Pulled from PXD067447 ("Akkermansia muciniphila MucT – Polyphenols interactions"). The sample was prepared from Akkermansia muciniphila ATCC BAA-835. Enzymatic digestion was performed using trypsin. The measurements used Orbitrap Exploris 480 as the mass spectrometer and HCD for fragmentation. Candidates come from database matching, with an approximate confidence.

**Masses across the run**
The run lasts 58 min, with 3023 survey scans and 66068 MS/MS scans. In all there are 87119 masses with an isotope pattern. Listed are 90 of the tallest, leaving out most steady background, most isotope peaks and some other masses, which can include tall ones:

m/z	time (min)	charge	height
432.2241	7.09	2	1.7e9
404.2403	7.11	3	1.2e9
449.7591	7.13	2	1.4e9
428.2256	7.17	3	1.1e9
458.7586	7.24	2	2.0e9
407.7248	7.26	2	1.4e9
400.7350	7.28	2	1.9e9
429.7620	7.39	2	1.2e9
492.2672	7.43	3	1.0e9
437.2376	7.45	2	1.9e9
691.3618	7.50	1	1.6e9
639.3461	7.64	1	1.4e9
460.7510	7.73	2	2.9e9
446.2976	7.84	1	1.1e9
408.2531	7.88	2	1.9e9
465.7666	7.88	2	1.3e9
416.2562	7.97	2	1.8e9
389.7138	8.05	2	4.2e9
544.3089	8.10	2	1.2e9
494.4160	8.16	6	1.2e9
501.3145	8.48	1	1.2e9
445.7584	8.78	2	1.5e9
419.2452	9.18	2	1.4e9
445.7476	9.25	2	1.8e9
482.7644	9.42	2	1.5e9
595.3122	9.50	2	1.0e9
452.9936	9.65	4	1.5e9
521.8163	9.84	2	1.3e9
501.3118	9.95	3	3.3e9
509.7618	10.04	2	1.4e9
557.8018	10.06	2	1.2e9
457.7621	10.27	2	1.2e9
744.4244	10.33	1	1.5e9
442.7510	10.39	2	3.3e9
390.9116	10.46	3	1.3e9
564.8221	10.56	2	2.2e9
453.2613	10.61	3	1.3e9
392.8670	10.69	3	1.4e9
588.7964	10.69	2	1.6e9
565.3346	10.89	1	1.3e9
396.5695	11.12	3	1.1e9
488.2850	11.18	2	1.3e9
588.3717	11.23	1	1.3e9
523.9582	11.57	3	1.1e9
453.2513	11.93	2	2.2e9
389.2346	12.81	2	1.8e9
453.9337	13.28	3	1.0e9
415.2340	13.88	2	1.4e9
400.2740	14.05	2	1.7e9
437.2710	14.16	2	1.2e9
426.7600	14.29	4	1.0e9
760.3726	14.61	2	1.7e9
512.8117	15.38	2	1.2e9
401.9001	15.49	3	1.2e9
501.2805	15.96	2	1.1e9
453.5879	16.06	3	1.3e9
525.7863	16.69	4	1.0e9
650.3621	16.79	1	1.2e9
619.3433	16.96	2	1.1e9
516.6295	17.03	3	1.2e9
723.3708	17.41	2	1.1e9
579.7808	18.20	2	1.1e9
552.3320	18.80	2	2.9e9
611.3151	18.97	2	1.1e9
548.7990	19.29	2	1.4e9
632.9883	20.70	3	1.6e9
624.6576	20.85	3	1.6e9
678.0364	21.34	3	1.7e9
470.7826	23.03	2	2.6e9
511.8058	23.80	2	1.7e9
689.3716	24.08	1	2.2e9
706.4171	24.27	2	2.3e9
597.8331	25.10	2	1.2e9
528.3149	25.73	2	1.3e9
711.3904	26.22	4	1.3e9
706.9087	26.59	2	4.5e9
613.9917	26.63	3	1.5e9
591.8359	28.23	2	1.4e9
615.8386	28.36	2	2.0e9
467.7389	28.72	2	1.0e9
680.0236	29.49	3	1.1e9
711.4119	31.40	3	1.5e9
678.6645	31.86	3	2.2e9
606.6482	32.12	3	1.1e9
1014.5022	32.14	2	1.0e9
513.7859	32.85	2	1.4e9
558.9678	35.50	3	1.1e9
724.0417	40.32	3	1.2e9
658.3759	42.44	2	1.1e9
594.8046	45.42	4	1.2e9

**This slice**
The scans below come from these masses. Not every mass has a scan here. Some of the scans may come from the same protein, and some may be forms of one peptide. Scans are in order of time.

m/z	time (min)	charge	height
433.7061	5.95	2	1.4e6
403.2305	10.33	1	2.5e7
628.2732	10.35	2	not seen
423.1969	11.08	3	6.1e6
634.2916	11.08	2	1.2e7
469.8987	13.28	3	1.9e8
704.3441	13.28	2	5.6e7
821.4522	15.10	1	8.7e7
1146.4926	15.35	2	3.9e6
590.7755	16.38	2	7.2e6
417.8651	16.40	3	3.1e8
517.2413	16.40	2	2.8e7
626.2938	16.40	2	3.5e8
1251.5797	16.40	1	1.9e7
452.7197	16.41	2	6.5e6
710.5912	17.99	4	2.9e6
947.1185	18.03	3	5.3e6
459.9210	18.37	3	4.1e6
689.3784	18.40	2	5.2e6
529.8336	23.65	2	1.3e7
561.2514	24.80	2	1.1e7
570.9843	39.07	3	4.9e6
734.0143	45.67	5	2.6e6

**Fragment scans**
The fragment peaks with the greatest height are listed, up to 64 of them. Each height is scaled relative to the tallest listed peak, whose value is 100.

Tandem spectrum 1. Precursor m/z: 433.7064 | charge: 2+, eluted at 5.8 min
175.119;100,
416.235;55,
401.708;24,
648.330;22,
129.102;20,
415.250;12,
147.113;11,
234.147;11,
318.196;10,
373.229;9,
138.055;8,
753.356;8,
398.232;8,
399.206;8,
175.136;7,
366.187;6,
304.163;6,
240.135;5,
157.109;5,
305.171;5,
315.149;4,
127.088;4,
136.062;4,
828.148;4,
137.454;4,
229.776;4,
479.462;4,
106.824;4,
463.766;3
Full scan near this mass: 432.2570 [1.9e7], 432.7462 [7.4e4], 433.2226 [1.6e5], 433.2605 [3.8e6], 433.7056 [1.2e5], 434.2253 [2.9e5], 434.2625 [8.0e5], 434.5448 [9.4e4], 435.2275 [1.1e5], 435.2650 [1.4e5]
Peak annotations: none
ID: no peptide assigned

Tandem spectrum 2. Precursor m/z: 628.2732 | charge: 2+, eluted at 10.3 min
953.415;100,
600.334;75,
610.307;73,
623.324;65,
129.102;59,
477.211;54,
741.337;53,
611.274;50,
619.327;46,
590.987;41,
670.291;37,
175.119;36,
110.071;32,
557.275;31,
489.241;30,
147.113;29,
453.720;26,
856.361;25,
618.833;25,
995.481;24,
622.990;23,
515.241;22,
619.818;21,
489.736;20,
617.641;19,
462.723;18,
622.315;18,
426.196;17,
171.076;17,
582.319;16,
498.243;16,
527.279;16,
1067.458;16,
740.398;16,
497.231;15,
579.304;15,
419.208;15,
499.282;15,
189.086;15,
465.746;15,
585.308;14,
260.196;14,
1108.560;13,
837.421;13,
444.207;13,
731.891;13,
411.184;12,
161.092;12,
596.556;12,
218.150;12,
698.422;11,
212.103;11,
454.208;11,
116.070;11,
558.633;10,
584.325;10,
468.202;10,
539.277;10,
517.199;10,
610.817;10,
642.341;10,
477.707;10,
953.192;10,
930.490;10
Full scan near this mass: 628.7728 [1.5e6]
Peak annotations:
175.119	y1
670.291	y5
741.337	y6
856.361	y7
953.415	y8
477.211	y8^2
1067.458	y9
189.086	b2
468.202	y8-18^2
171.076	b2-18
161.092	a2
ID: STNPDAGTC(pam)YR
Chance of being right: 0.70
Protein: Thiamine-phosphate synthase (thiE, B2UP54), if the peptide is right

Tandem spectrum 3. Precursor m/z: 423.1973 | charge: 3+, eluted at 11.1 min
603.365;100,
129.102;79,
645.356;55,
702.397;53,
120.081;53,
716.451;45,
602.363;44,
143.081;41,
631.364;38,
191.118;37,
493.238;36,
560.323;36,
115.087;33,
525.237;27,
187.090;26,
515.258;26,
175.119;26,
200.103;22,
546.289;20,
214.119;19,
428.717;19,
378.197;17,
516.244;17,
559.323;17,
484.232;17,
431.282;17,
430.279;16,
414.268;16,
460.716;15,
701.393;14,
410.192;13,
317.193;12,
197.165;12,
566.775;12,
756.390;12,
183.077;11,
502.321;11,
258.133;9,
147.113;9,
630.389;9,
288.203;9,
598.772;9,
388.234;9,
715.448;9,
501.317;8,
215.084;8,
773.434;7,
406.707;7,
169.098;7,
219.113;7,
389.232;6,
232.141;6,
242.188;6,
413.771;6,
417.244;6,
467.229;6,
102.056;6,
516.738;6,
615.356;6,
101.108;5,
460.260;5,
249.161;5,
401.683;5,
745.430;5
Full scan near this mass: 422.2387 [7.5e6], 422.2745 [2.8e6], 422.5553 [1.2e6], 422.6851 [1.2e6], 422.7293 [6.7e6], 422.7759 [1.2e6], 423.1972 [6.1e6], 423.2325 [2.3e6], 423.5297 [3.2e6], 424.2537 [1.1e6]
Peak annotations:
175.119	y1
460.260	y3
410.192	y6^2
460.716	y7^2
525.237	y8^2
598.772	y9^2
219.113	b2
401.683	y6-17^2
428.717	y7-64^2
493.238	y8-64^2
566.775	y9-64^2
191.118	a2
102.056	imm. E
120.081	imm. F
ID: AFETPM(ox)DERR
Chance of being right: 0.99
Protein: Small ribosomal subunit protein bS21 (rpsU, B2UNE2)
Likely co-fragmented peptide: AAAAELAAR, 2+, precursor 422.24. Ions: b2 143.081, b3 214.119, y3 317.193, y4 430.279, y5 559.323, y7 701.393

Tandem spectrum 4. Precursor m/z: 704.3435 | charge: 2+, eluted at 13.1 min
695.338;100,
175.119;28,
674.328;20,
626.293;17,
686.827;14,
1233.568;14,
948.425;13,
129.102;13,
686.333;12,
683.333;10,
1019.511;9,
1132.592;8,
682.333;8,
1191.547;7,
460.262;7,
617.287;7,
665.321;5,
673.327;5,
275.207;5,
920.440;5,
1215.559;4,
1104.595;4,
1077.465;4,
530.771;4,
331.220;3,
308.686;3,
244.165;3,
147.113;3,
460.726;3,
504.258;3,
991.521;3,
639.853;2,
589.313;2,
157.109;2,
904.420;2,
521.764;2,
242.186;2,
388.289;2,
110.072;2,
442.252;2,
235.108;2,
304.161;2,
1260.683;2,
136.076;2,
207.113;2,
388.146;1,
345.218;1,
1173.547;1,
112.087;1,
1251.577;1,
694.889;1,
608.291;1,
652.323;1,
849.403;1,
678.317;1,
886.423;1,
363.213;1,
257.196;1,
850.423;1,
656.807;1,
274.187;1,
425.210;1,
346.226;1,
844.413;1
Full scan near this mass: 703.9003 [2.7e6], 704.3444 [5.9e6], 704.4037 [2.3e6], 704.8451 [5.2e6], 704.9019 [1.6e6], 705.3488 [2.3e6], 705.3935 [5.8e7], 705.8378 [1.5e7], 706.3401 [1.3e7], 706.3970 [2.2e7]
Peak annotations:
175.119	y1
331.220	y2
460.262	y3
1251.577	y10
626.293	y10^2
504.258	b4
948.425	b8
1077.465	b9
1233.568	b10
617.287	b10^2
157.109	y1-18
442.252	y3-18
886.423	y7-18
1215.559	b10-18
695.338	parent-18^2
112.087	imm. R-17
ID: RAFETPMDERR
Chance of being right: 0.98
Protein: Small ribosomal subunit protein bS21 (rpsU, B2UNE2)
Likely co-fragmented peptide: ARQQAMYAVIKK, 2+, precursor 703.90. Ions: y1 147.113, y2 275.207, y3 388.289, b7 849.403, b8 920.440, b9 1019.511, b10 1132.592, b11 1260.683

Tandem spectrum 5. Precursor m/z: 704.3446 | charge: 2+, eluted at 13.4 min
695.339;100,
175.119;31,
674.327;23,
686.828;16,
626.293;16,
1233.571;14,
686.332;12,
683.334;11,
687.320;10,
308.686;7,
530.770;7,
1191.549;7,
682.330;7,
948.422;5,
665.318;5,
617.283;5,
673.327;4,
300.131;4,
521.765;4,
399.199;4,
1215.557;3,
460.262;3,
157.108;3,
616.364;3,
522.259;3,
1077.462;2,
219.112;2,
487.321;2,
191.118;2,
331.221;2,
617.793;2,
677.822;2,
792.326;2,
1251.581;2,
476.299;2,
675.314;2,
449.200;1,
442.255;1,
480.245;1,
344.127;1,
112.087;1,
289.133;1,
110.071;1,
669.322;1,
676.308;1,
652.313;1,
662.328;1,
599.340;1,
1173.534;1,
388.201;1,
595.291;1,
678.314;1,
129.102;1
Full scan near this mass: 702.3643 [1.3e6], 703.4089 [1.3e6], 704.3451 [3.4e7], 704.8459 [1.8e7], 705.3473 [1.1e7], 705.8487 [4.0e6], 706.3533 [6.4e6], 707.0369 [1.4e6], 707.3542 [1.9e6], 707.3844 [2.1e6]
Compared with scan 3, this peptide measures about 140.10 Da heavier. Shared peaks include that scan's b2 and y1. Moved by the same mass, divided by the ion's charge: that scan's y6^2 to 480.245 (y7^2 here), y7^2 to 530.770 (y8^2 here), y8^2 to 595.291 (y9^2 here).
Peak annotations:
175.119	y1
331.221	y2
487.321	y3
616.364	y4
480.245	y7^2
530.770	y8^2
595.291	y9^2
219.112	b2
449.200	b4
792.326	b7
1077.462	b9
1233.571	b10
617.283	b10^2
157.108	y1-18
599.340	y4-17
521.765	y8-18^2
522.259	y8-17^2
1215.557	b10-18
191.118	a2
695.339	parent-18^2
344.127	internal PMD
442.255	internal ERR
112.087	imm. R-17
ID: AFETPMDERRR
Chance of being right: 0.99
Protein: Small ribosomal subunit protein bS21 (rpsU, B2UNE2)

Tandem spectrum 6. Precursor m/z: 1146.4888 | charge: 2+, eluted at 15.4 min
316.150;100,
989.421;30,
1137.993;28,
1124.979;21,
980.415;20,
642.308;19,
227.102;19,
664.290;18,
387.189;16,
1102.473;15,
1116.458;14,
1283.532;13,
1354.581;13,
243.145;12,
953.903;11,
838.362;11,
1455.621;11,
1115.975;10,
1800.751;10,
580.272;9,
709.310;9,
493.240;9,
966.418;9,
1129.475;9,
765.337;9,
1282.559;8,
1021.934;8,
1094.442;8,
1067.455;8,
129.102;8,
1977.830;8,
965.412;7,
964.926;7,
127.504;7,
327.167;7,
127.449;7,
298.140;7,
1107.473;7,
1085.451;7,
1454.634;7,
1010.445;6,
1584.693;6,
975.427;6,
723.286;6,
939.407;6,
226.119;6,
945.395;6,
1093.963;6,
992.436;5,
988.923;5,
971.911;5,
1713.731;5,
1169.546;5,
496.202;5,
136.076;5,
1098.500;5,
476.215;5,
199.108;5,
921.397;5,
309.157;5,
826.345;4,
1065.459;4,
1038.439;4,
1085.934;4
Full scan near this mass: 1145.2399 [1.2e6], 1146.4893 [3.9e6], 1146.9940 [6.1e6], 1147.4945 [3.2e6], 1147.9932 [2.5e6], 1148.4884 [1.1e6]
Peak annotations:
316.150	y3
387.189	y4
642.308	y7
965.412	y10
1282.559	y13
1454.634	y15
493.240	b4
580.272	b5
709.310	b6
838.362	b7
939.407	b8
1010.445	b9
664.290	b12^2
988.923	b19^2
298.140	y3-18
476.215	b4-17
921.397	b8-18
992.436	b9-18
1800.751	b17-18
980.415	b19-17^2
1137.993	parent-17^2
199.108	internal TP
227.102	internal PE
243.145	internal NK
327.167	internal PASA
136.076	imm. Y
ID: YSNKSEETASETAETPASAPEA with a sodium ion in place of a proton (+21.982 Da); the site is not settled
Chance of being right: 0.40
Protein: Small ribosomal subunit protein bS21 (rpsU, B2UNE2), if the peptide is right

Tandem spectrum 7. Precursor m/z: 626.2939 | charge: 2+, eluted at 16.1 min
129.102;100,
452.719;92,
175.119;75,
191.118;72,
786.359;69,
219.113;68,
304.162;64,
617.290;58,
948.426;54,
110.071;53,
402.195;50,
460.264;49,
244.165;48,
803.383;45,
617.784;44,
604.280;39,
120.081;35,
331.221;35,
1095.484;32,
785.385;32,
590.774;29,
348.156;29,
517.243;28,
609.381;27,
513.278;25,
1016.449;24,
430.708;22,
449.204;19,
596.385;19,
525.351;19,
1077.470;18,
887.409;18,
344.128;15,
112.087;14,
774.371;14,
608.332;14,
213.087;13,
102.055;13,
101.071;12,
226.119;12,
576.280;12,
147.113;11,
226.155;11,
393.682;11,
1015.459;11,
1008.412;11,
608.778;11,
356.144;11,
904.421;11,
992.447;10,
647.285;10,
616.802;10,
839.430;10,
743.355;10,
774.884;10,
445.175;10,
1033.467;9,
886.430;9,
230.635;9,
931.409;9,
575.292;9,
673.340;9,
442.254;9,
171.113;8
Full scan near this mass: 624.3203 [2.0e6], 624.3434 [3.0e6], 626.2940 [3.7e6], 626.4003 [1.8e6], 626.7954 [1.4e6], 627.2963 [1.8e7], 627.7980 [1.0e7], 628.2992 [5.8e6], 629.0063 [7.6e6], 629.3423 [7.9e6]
Relative to scan 3, this peptide measures about 16.00 Da lighter. The peaks in common include that scan's b2, y1 and y3. Shifted by that mass, divided by the ion's charge: scan 3's y6^2 to 402.195, y7^2 to 452.719, y8^2 to 517.243, y9^2 to 590.774.
Peak annotations:
175.119	y1
331.221	y2
460.264	y3
575.292	y4
803.383	y6
402.195	y6^2
452.719	y7^2
1033.467	y8
517.243	y8^2
590.774	y9^2
219.113	b2
348.156	b3
449.204	b4
1077.470	b9
442.254	y3-18
786.359	y6-17
393.682	y6-17^2
887.409	y7-17
1015.459	y8-18
1016.449	y8-17
191.118	a2
617.290	parent-18^2
617.784	parent-17^2
344.128	internal PMD
445.175	internal TPMD
102.055	imm. E
112.087	imm. R-17
120.081	imm. F
ID: AFETPMDERR
Chance of being right: 0.99
Protein: Small ribosomal subunit protein bS21 (rpsU, B2UNE2)

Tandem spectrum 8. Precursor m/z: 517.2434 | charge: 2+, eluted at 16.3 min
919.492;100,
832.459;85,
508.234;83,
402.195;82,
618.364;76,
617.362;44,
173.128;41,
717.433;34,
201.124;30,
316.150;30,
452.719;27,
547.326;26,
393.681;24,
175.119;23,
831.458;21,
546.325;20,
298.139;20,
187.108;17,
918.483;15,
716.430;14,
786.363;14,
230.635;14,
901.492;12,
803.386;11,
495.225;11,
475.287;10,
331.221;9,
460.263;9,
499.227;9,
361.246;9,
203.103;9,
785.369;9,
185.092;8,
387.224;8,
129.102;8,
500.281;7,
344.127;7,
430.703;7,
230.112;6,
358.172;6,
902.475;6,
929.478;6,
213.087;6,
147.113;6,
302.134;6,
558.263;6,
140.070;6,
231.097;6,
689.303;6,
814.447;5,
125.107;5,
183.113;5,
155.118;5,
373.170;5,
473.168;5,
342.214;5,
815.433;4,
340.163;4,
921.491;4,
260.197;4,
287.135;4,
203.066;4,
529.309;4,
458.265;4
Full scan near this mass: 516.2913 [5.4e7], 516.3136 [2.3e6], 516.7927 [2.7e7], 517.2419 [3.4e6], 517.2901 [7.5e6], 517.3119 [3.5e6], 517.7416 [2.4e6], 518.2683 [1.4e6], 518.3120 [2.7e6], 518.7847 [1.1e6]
Against scan 7, this peptide measures about 218.10 Da lighter. The two peak together, so the shorter may have broken off the longer in the ion source. Shared peaks include that scan's y1, y2, y3, y6, y6^2 and y7^2. Shifted by that mass: that scan's b4 to 231.097 (b2 here).
Peak annotations:
175.119	y1
331.221	y2
460.263	y3
803.386	y6
402.195	y6^2
452.719	y7^2
231.097	b2
558.263	y4-17
689.303	y5-17
785.369	y6-18
786.363	y6-17
393.681	y6-17^2
213.087	b2-18
203.103	a2
508.234	parent-18^2
344.127	internal PMD
473.168	internal PMDE
ID: ETPMDERR
Chance of being right: 0.99
Protein: Small ribosomal subunit protein bS21 (rpsU, B2UNE2)

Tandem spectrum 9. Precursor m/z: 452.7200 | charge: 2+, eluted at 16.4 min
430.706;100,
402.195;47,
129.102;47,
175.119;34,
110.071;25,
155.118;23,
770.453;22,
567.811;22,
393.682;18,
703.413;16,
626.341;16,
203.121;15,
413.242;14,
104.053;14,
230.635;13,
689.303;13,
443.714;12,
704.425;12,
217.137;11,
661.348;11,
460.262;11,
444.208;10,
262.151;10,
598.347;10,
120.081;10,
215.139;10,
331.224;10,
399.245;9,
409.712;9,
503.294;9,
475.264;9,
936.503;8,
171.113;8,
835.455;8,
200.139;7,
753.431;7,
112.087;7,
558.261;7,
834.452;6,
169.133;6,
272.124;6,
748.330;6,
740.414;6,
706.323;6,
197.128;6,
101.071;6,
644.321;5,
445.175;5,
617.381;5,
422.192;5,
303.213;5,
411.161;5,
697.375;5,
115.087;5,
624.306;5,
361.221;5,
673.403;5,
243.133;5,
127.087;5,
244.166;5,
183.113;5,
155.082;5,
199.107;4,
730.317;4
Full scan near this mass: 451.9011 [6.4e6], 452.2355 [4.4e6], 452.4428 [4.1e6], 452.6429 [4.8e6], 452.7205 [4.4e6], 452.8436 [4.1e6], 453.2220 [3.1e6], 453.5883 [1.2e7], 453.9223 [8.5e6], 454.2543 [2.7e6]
Relative to scan 8, this peptide measures about 129.05 Da lighter. The two peak together, so the shorter may have broken off the longer in the ion source. Recurring here: scan 8's y1, y2, y3 and y6^2.
Peak annotations:
175.119	y1
331.224	y2
460.262	y3
706.323	y5
402.195	y6^2
199.107	b2
445.175	b4
730.317	b6
558.261	y4-17
689.303	y5-17
393.682	y6-17^2
171.113	a2
443.714	parent-18^2
444.208	parent-17^2
104.053	imm. M
112.087	imm. R-17
ID: TPMDERR
Chance of being right: 0.95
Protein: Small ribosomal subunit protein bS21 (rpsU, B2UNE2)

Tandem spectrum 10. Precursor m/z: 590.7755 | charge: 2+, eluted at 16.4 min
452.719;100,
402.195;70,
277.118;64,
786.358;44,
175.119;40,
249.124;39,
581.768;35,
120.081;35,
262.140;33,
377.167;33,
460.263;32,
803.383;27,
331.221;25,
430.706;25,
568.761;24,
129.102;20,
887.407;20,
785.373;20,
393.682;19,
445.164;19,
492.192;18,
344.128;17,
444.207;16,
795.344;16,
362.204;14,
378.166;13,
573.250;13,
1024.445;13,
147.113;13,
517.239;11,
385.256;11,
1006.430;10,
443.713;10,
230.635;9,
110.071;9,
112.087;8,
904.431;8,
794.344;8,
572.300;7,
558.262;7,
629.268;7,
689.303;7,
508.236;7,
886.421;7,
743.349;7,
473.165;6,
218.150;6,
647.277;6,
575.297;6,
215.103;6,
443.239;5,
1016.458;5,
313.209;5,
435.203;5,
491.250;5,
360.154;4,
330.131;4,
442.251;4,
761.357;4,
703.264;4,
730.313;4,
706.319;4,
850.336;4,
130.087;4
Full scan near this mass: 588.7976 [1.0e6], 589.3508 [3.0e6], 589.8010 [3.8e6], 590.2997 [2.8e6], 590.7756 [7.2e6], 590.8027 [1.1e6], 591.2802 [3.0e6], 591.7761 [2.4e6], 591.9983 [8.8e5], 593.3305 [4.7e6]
Compared with scan 7, the neutral mass is about 71.04 Da lighter. The peaks in common include that scan's y1, y2, y3, y6, y6^2, y7^2 and y8^2. Moved by the same mass: scan 7's b3 to 277.118 (b2 here), b4 to 378.166 (b3 here), b9 to 1006.430 (b8 here).
Peak annotations:
175.119	y1
331.221	y2
460.263	y3
803.383	y6
402.195	y6^2
904.431	y7
452.719	y7^2
517.239	y8^2
277.118	b2
378.166	b3
850.336	b7
1006.430	b8
313.209	y2-18
442.251	y3-18
443.239	y3-17
558.262	y4-17
689.303	y5-17
785.373	y6-18
786.358	y6-17
393.682	y6-17^2
886.421	y7-18
887.407	y7-17
443.713	y7-18^2
444.207	y7-17^2
508.236	y8-18^2
360.154	b3-18
249.124	a2
581.768	parent-18^2
344.128	internal PMD
629.268	internal PMDER
112.087	imm. R-17
120.081	imm. F
ID: FETPMDERR
Chance of being right: 0.99
Protein: Small ribosomal subunit protein bS21 (rpsU, B2UNE2)

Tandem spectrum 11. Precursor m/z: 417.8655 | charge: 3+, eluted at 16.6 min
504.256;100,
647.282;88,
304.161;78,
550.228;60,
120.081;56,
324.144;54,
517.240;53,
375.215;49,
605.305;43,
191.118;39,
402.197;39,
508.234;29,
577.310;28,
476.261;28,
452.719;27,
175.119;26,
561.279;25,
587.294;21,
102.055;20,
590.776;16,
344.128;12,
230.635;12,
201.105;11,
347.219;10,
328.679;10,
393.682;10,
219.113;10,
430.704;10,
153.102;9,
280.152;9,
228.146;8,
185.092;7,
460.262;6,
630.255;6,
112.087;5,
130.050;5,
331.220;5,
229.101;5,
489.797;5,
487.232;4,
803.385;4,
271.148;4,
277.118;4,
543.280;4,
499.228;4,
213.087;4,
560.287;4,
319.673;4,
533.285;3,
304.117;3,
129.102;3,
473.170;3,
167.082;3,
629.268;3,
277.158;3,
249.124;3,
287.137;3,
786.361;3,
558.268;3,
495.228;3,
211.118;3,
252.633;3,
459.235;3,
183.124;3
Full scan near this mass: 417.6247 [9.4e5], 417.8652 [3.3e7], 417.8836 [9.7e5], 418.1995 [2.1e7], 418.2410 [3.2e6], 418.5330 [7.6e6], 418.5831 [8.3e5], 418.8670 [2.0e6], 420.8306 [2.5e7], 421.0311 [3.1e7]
Relative to scan 4, this peptide measures about 156.10 Da lighter. Recurring here: scan 4's b4 and y1. Moved by the same mass: that scan's y3 to 304.161 (y2 here).
Peak annotations:
175.119	y1
304.161	y2
550.228	y4
647.282	y5
324.144	y5^2
228.146	b2
375.215	b3
504.256	b4
252.633	b4^2
605.305	b5
287.137	y2-17
629.268	y5-18
630.255	y5-17
211.118	b2-17
487.232	b4-17
587.294	b5-18
347.219	a3
476.261	a4
577.310	a5
191.118	internal AF-28
201.105	internal PM-28
219.113	internal AF
229.101	internal PM
249.124	internal FE-28
277.118	internal FE
344.128	internal PMD
473.170	internal PMDE
102.055	imm. E
112.087	imm. R-17
120.081	imm. F
ID: RAFETPMDER
Chance of being right: 0.99
Protein: Small ribosomal subunit protein bS21 (rpsU, B2UNE2)

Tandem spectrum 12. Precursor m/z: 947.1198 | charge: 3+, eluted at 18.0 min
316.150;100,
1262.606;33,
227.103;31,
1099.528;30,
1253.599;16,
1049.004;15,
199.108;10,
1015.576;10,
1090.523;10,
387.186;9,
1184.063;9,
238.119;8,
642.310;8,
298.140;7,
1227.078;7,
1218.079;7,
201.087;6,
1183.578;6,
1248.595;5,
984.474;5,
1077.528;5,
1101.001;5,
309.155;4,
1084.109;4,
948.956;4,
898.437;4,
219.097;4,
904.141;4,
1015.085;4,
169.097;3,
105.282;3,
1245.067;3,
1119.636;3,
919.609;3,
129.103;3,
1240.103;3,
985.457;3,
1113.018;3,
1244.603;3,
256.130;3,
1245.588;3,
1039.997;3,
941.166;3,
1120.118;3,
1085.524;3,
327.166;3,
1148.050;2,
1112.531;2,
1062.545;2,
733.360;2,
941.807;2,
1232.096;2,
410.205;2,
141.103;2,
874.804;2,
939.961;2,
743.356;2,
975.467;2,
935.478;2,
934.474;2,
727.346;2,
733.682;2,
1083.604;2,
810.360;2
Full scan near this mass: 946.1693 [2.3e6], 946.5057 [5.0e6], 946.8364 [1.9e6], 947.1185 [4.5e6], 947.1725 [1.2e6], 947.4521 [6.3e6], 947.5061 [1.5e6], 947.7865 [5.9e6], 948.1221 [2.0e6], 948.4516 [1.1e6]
Peak annotations:
219.097	y2
316.150	y3
387.186	y4
642.310	y7
743.356	y8
898.437	b15^2
948.956	b16^2
984.474	b17^2
1049.004	b18^2
1099.528	b19^2
1148.050	b20^2
1183.578	b21^2
1227.078	b22^2
1262.606	b23^2
201.087	y2-18
298.140	y3-18
939.961	b16-18^2
975.467	b17-18^2
1039.997	b18-18^2
1090.523	b19-18^2
1218.079	b22-18^2
1253.599	b23-18^2
141.103	internal PA-28
169.097	internal PA
199.108	internal TP
227.103	internal PE
238.119	internal PAS-18
256.130	internal PAS
327.166	internal PASA
ID: VKWRYSNKSEETASETAETPASAPEA
Chance of being right: 0.90
Protein: Small ribosomal subunit protein bS21 (rpsU, B2UNE2)

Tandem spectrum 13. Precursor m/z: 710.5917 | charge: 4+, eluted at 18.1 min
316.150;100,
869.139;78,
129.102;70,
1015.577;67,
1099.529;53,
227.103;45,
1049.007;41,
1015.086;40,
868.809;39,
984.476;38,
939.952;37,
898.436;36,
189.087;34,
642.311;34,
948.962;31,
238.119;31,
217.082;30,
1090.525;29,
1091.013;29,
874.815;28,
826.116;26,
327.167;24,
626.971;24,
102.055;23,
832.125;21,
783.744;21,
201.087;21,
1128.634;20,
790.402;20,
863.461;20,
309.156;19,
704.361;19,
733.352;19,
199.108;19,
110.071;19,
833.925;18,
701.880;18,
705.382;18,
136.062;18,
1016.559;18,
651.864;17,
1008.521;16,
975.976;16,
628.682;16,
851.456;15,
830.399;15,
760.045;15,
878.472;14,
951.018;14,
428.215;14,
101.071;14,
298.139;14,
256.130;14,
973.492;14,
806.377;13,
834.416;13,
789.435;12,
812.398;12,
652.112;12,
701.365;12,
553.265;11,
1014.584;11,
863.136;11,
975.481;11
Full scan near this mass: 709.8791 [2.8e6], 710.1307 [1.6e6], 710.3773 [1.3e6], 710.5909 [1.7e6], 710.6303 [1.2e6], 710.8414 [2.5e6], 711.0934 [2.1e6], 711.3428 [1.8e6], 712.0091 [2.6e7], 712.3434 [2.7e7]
Same neutral mass as scan 12, at another charge and at about the same time. The peaks in common include scan 12's b15^2, b16^2, b17^2, b18^2, b19^2, y3 and y7.
Peak annotations:
316.150	y3
642.311	y7
704.361	b11^2
790.402	b13^2
833.925	b14^2
898.436	b15^2
948.962	b16^2
984.476	b17^2
1049.007	b18^2
1099.529	b19^2
733.352	b19^3
201.087	y2-18
298.139	y3-18
939.952	b16-18^2
975.481	b17-18^2
975.976	b17-17^2
1090.525	b19-18^2
1091.013	b19-17^2
238.119	internal PAS-18
256.130	internal PAS
327.167	internal PASA
553.265	internal PASAPE
102.055	imm. E
ID: VKWRYSNKSEETASETAETPASAPEA
Chance of being right: 0.90
Protein: Small ribosomal subunit protein bS21 (rpsU, B2UNE2)

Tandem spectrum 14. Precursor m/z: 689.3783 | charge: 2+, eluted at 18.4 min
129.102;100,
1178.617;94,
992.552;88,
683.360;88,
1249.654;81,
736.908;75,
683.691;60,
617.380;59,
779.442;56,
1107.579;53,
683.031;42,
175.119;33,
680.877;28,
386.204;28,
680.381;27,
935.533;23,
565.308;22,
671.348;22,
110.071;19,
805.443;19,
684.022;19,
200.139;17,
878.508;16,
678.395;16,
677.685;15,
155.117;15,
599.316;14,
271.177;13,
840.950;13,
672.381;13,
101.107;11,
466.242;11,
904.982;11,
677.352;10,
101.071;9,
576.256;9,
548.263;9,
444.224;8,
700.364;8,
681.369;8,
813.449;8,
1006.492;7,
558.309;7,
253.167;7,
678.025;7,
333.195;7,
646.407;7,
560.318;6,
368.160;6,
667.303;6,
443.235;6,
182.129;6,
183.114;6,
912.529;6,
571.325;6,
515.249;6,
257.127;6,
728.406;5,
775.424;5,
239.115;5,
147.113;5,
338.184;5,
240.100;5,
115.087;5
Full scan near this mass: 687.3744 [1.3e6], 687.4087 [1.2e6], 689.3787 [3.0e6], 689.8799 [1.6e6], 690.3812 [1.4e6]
Peak annotations:
175.119	y1
338.184	y2
466.242	y3
565.308	y4
678.395	y5
779.442	y6
878.508	y7
935.533	y8
992.552	y9
1107.579	y10
1178.617	y11
1249.654	y12
200.139	b2
271.177	b3
386.204	b4
599.316	b7
700.364	b8
813.449	b9
182.129	b2-18
183.114	b2-17
253.167	b3-18
101.107	a1
101.071	imm. Q
ID: KAADGGVTIVQYR
Chance of being right: 0.99
Protein: Thiamine-phosphate synthase (thiE, B2UP54)

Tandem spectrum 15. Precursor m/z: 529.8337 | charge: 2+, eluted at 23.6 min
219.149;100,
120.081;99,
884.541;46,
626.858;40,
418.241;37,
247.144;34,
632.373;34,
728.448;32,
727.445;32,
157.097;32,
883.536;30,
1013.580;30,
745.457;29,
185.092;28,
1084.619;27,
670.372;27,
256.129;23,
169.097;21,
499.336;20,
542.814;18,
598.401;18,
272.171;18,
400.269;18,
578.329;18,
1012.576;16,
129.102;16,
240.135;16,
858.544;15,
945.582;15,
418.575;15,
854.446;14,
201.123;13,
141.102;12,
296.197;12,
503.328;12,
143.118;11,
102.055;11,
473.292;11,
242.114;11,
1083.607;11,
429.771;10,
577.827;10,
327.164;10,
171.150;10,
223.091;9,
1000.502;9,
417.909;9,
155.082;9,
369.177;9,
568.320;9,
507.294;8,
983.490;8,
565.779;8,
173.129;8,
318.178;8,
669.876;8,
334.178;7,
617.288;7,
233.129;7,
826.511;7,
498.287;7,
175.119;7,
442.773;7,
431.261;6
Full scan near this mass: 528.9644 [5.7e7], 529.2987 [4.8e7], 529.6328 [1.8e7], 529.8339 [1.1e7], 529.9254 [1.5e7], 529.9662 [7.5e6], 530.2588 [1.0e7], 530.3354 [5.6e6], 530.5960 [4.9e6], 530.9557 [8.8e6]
Peak annotations:
503.328	y4
632.373	y5
745.457	y6
858.544	y7
429.771	y7^2
945.582	y8
473.292	y8^2
201.123	b2
129.102	y1-18
727.445	y6-18
296.197	b3-18
173.129	a2
102.055	imm. E
ID: LSLLETVRK
Chance of being right: 0.99
Protein: Thiamine-phosphate synthase (thiE, B2UP54)
Likely co-fragmented peptide: FVSPAAEGVEVVKPR, 3+, precursor 528.96. Ions: y1 175.119, b2 247.144, y2 272.171, b3 334.178, y3 400.269, y4 499.336, y5 598.401, y7 826.511, y8 883.536, y9 1012.576

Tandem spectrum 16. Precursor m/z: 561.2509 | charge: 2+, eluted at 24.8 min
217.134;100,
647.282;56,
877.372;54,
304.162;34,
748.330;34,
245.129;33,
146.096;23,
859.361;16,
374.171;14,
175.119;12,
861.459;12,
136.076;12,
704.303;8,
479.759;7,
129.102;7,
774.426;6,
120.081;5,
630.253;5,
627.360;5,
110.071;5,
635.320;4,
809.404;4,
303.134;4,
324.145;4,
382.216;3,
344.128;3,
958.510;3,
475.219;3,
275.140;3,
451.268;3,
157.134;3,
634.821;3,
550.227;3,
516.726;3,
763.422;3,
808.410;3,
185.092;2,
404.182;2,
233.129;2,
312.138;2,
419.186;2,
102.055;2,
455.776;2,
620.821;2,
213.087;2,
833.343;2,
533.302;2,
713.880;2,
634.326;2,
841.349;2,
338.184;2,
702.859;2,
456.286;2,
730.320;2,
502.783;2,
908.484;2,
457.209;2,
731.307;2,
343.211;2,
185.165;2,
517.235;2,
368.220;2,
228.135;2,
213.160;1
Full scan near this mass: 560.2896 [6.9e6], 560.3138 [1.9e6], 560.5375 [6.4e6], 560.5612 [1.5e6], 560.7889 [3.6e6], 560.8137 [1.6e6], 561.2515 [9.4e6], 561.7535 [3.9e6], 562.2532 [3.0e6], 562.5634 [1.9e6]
Compared with scan 11, this peptide measures about 130.09 Da lighter. The peaks in common include that scan's y1, y2, y4, y5 and y5^2. Shifted by that mass: that scan's b3 to 245.129 (b2 here), b4 to 374.171 (b3 here), b5 to 475.219 (b4 here).
Peak annotations:
175.119	y1
304.162	y2
419.186	y3
550.227	y4
647.282	y5
324.145	y5^2
748.330	y6
877.372	y7
245.129	b2
374.171	b3
475.219	b4
630.253	y5-17
730.320	y6-18
731.307	y6-17
859.361	y7-18
457.209	b4-18
217.134	a2
344.128	internal PMD
102.055	imm. E
120.081	imm. F
ID: (+26)-AFETPMDER
Chance of being right: 0.85
Protein: Small ribosomal subunit protein bS21 (rpsU, B2UNE2)

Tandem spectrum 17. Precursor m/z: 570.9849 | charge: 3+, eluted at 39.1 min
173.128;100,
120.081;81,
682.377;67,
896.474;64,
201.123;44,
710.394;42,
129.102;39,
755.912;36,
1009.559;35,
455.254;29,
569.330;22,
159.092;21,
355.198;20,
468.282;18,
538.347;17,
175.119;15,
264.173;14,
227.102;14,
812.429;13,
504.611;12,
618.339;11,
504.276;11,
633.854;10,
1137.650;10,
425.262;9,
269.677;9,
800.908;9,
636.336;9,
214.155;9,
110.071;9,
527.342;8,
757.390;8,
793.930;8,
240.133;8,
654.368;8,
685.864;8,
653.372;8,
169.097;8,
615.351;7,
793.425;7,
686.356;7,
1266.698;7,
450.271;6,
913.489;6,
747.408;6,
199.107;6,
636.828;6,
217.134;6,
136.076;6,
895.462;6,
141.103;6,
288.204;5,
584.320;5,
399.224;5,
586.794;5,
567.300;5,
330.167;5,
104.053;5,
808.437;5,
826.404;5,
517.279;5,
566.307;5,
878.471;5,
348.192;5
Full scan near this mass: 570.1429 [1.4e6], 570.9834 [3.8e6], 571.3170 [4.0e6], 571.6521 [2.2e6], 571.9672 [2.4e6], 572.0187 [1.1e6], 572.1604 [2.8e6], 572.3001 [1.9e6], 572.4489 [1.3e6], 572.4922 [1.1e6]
Peak annotations:
175.119	y1
288.204	y2
425.262	y3
538.347	y4
269.677	y4^2
653.372	y5
710.394	y6
896.474	y7
1009.559	y8
1137.650	y9
569.330	y9^2
1266.698	y10
633.854	y10^2
682.377	y11^2
455.254	y11^3
755.912	y12^2
504.276	y12^3
201.123	b2
348.192	b3
878.471	y7-18
173.128	a2
199.107	internal PE-28
227.102	internal PE
355.198	internal PEK
468.282	internal PEKL
110.071	imm. H
120.081	imm. F
159.092	imm. W
504.611	y12^3+i
ID: SLFPEKLWGDLHLR
Chance of being right: 0.99
Protein: Endonuclease III (nth, B2UP17)

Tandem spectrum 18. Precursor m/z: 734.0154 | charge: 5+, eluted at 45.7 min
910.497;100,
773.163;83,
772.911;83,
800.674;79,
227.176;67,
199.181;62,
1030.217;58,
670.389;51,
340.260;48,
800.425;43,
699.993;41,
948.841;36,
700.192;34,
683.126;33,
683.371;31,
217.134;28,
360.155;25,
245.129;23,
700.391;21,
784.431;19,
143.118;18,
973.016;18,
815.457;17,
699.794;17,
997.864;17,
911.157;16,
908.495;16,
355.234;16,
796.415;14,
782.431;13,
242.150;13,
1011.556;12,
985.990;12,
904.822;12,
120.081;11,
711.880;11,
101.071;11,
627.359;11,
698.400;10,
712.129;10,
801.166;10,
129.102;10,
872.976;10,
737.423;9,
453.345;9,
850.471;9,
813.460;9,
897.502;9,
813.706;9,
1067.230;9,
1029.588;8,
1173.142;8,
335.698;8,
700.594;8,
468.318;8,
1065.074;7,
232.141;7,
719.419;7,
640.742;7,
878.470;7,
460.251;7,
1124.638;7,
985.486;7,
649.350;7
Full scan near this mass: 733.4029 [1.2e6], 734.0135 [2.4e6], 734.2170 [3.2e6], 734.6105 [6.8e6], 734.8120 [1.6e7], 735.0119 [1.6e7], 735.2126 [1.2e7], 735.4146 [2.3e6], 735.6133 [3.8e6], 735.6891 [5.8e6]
Peak annotations:
737.423	y13^2
815.457	y15^2
872.976	y16^2
908.495	y17^2
973.016	y18^2
1065.074	y20^2
699.794	y32^5
1011.556	b9
1124.638	b10
143.118	a2
101.071	imm. Q
120.081	imm. F
699.993	y32^5+i
700.192	y32^5+2i
700.391	y32^5+3i
ID: GIPFIVNNRIDLALALEADGVHIGQRDLPVPSVR as its M+1 isotope
Chance of being right: 0.60
Protein: Thiamine-phosphate synthase (thiE, B2UP54), if the peptide is right

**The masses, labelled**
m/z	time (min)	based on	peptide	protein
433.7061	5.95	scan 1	unknown	-
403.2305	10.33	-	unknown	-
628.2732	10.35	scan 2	STNPDAGTC(pam)YR (uncertain)	thiE, if the peptide is right
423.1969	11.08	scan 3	AFETPM(ox)DERR	rpsU
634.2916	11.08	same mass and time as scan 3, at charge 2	AFETPM(ox)DERR	rpsU
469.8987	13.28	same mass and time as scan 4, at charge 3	RAFETPMDERR	rpsU
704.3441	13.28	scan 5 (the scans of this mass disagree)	AFETPMDERRR	rpsU
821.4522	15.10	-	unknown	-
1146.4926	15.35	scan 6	YSNKSEETASETAETPASAPEA with a sodium ion in place of a proton (+21.982 Da) (unlocalised) (only a guess)	rpsU, if the peptide is right
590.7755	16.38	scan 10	FETPMDERR	rpsU
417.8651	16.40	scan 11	RAFETPMDER	rpsU
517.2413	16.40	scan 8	ETPMDERR	rpsU
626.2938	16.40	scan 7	AFETPMDERR	rpsU
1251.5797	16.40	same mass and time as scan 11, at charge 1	RAFETPMDER	rpsU
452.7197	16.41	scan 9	TPMDERR	rpsU
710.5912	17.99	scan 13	VKWRYSNKSEETASETAETPASAPEA	rpsU
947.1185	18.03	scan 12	VKWRYSNKSEETASETAETPASAPEA	rpsU
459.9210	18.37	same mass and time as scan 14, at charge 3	KAADGGVTIVQYR	thiE
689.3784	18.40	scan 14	KAADGGVTIVQYR	thiE
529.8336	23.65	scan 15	LSLLETVRK	thiE
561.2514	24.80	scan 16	(+26)-AFETPMDER	rpsU
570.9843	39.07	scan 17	SLFPEKLWGDLHLR	nth
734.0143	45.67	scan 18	GIPFIVNNRIDLALALEADGVHIGQRDLPVPSVR as its M+1 isotope (uncertain)	thiE, if the peptide is right

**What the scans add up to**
- Scans 3, 4, 5, 7, 8, 9, 10, 11, 12, 13 and 16: 9 peptides of Small ribosomal subunit protein bS21 (rpsU, B2UNE2). These scans cover residues 36-47 and 58-83 of its 83 residues. Scan 6 may belong here too.
- Scans 14 and 15: 2 peptides of Thiamine-phosphate synthase (thiE, B2UP54). These scans cover residues 20-40 of its 204 residues. Scans 2 and 18 may belong here too.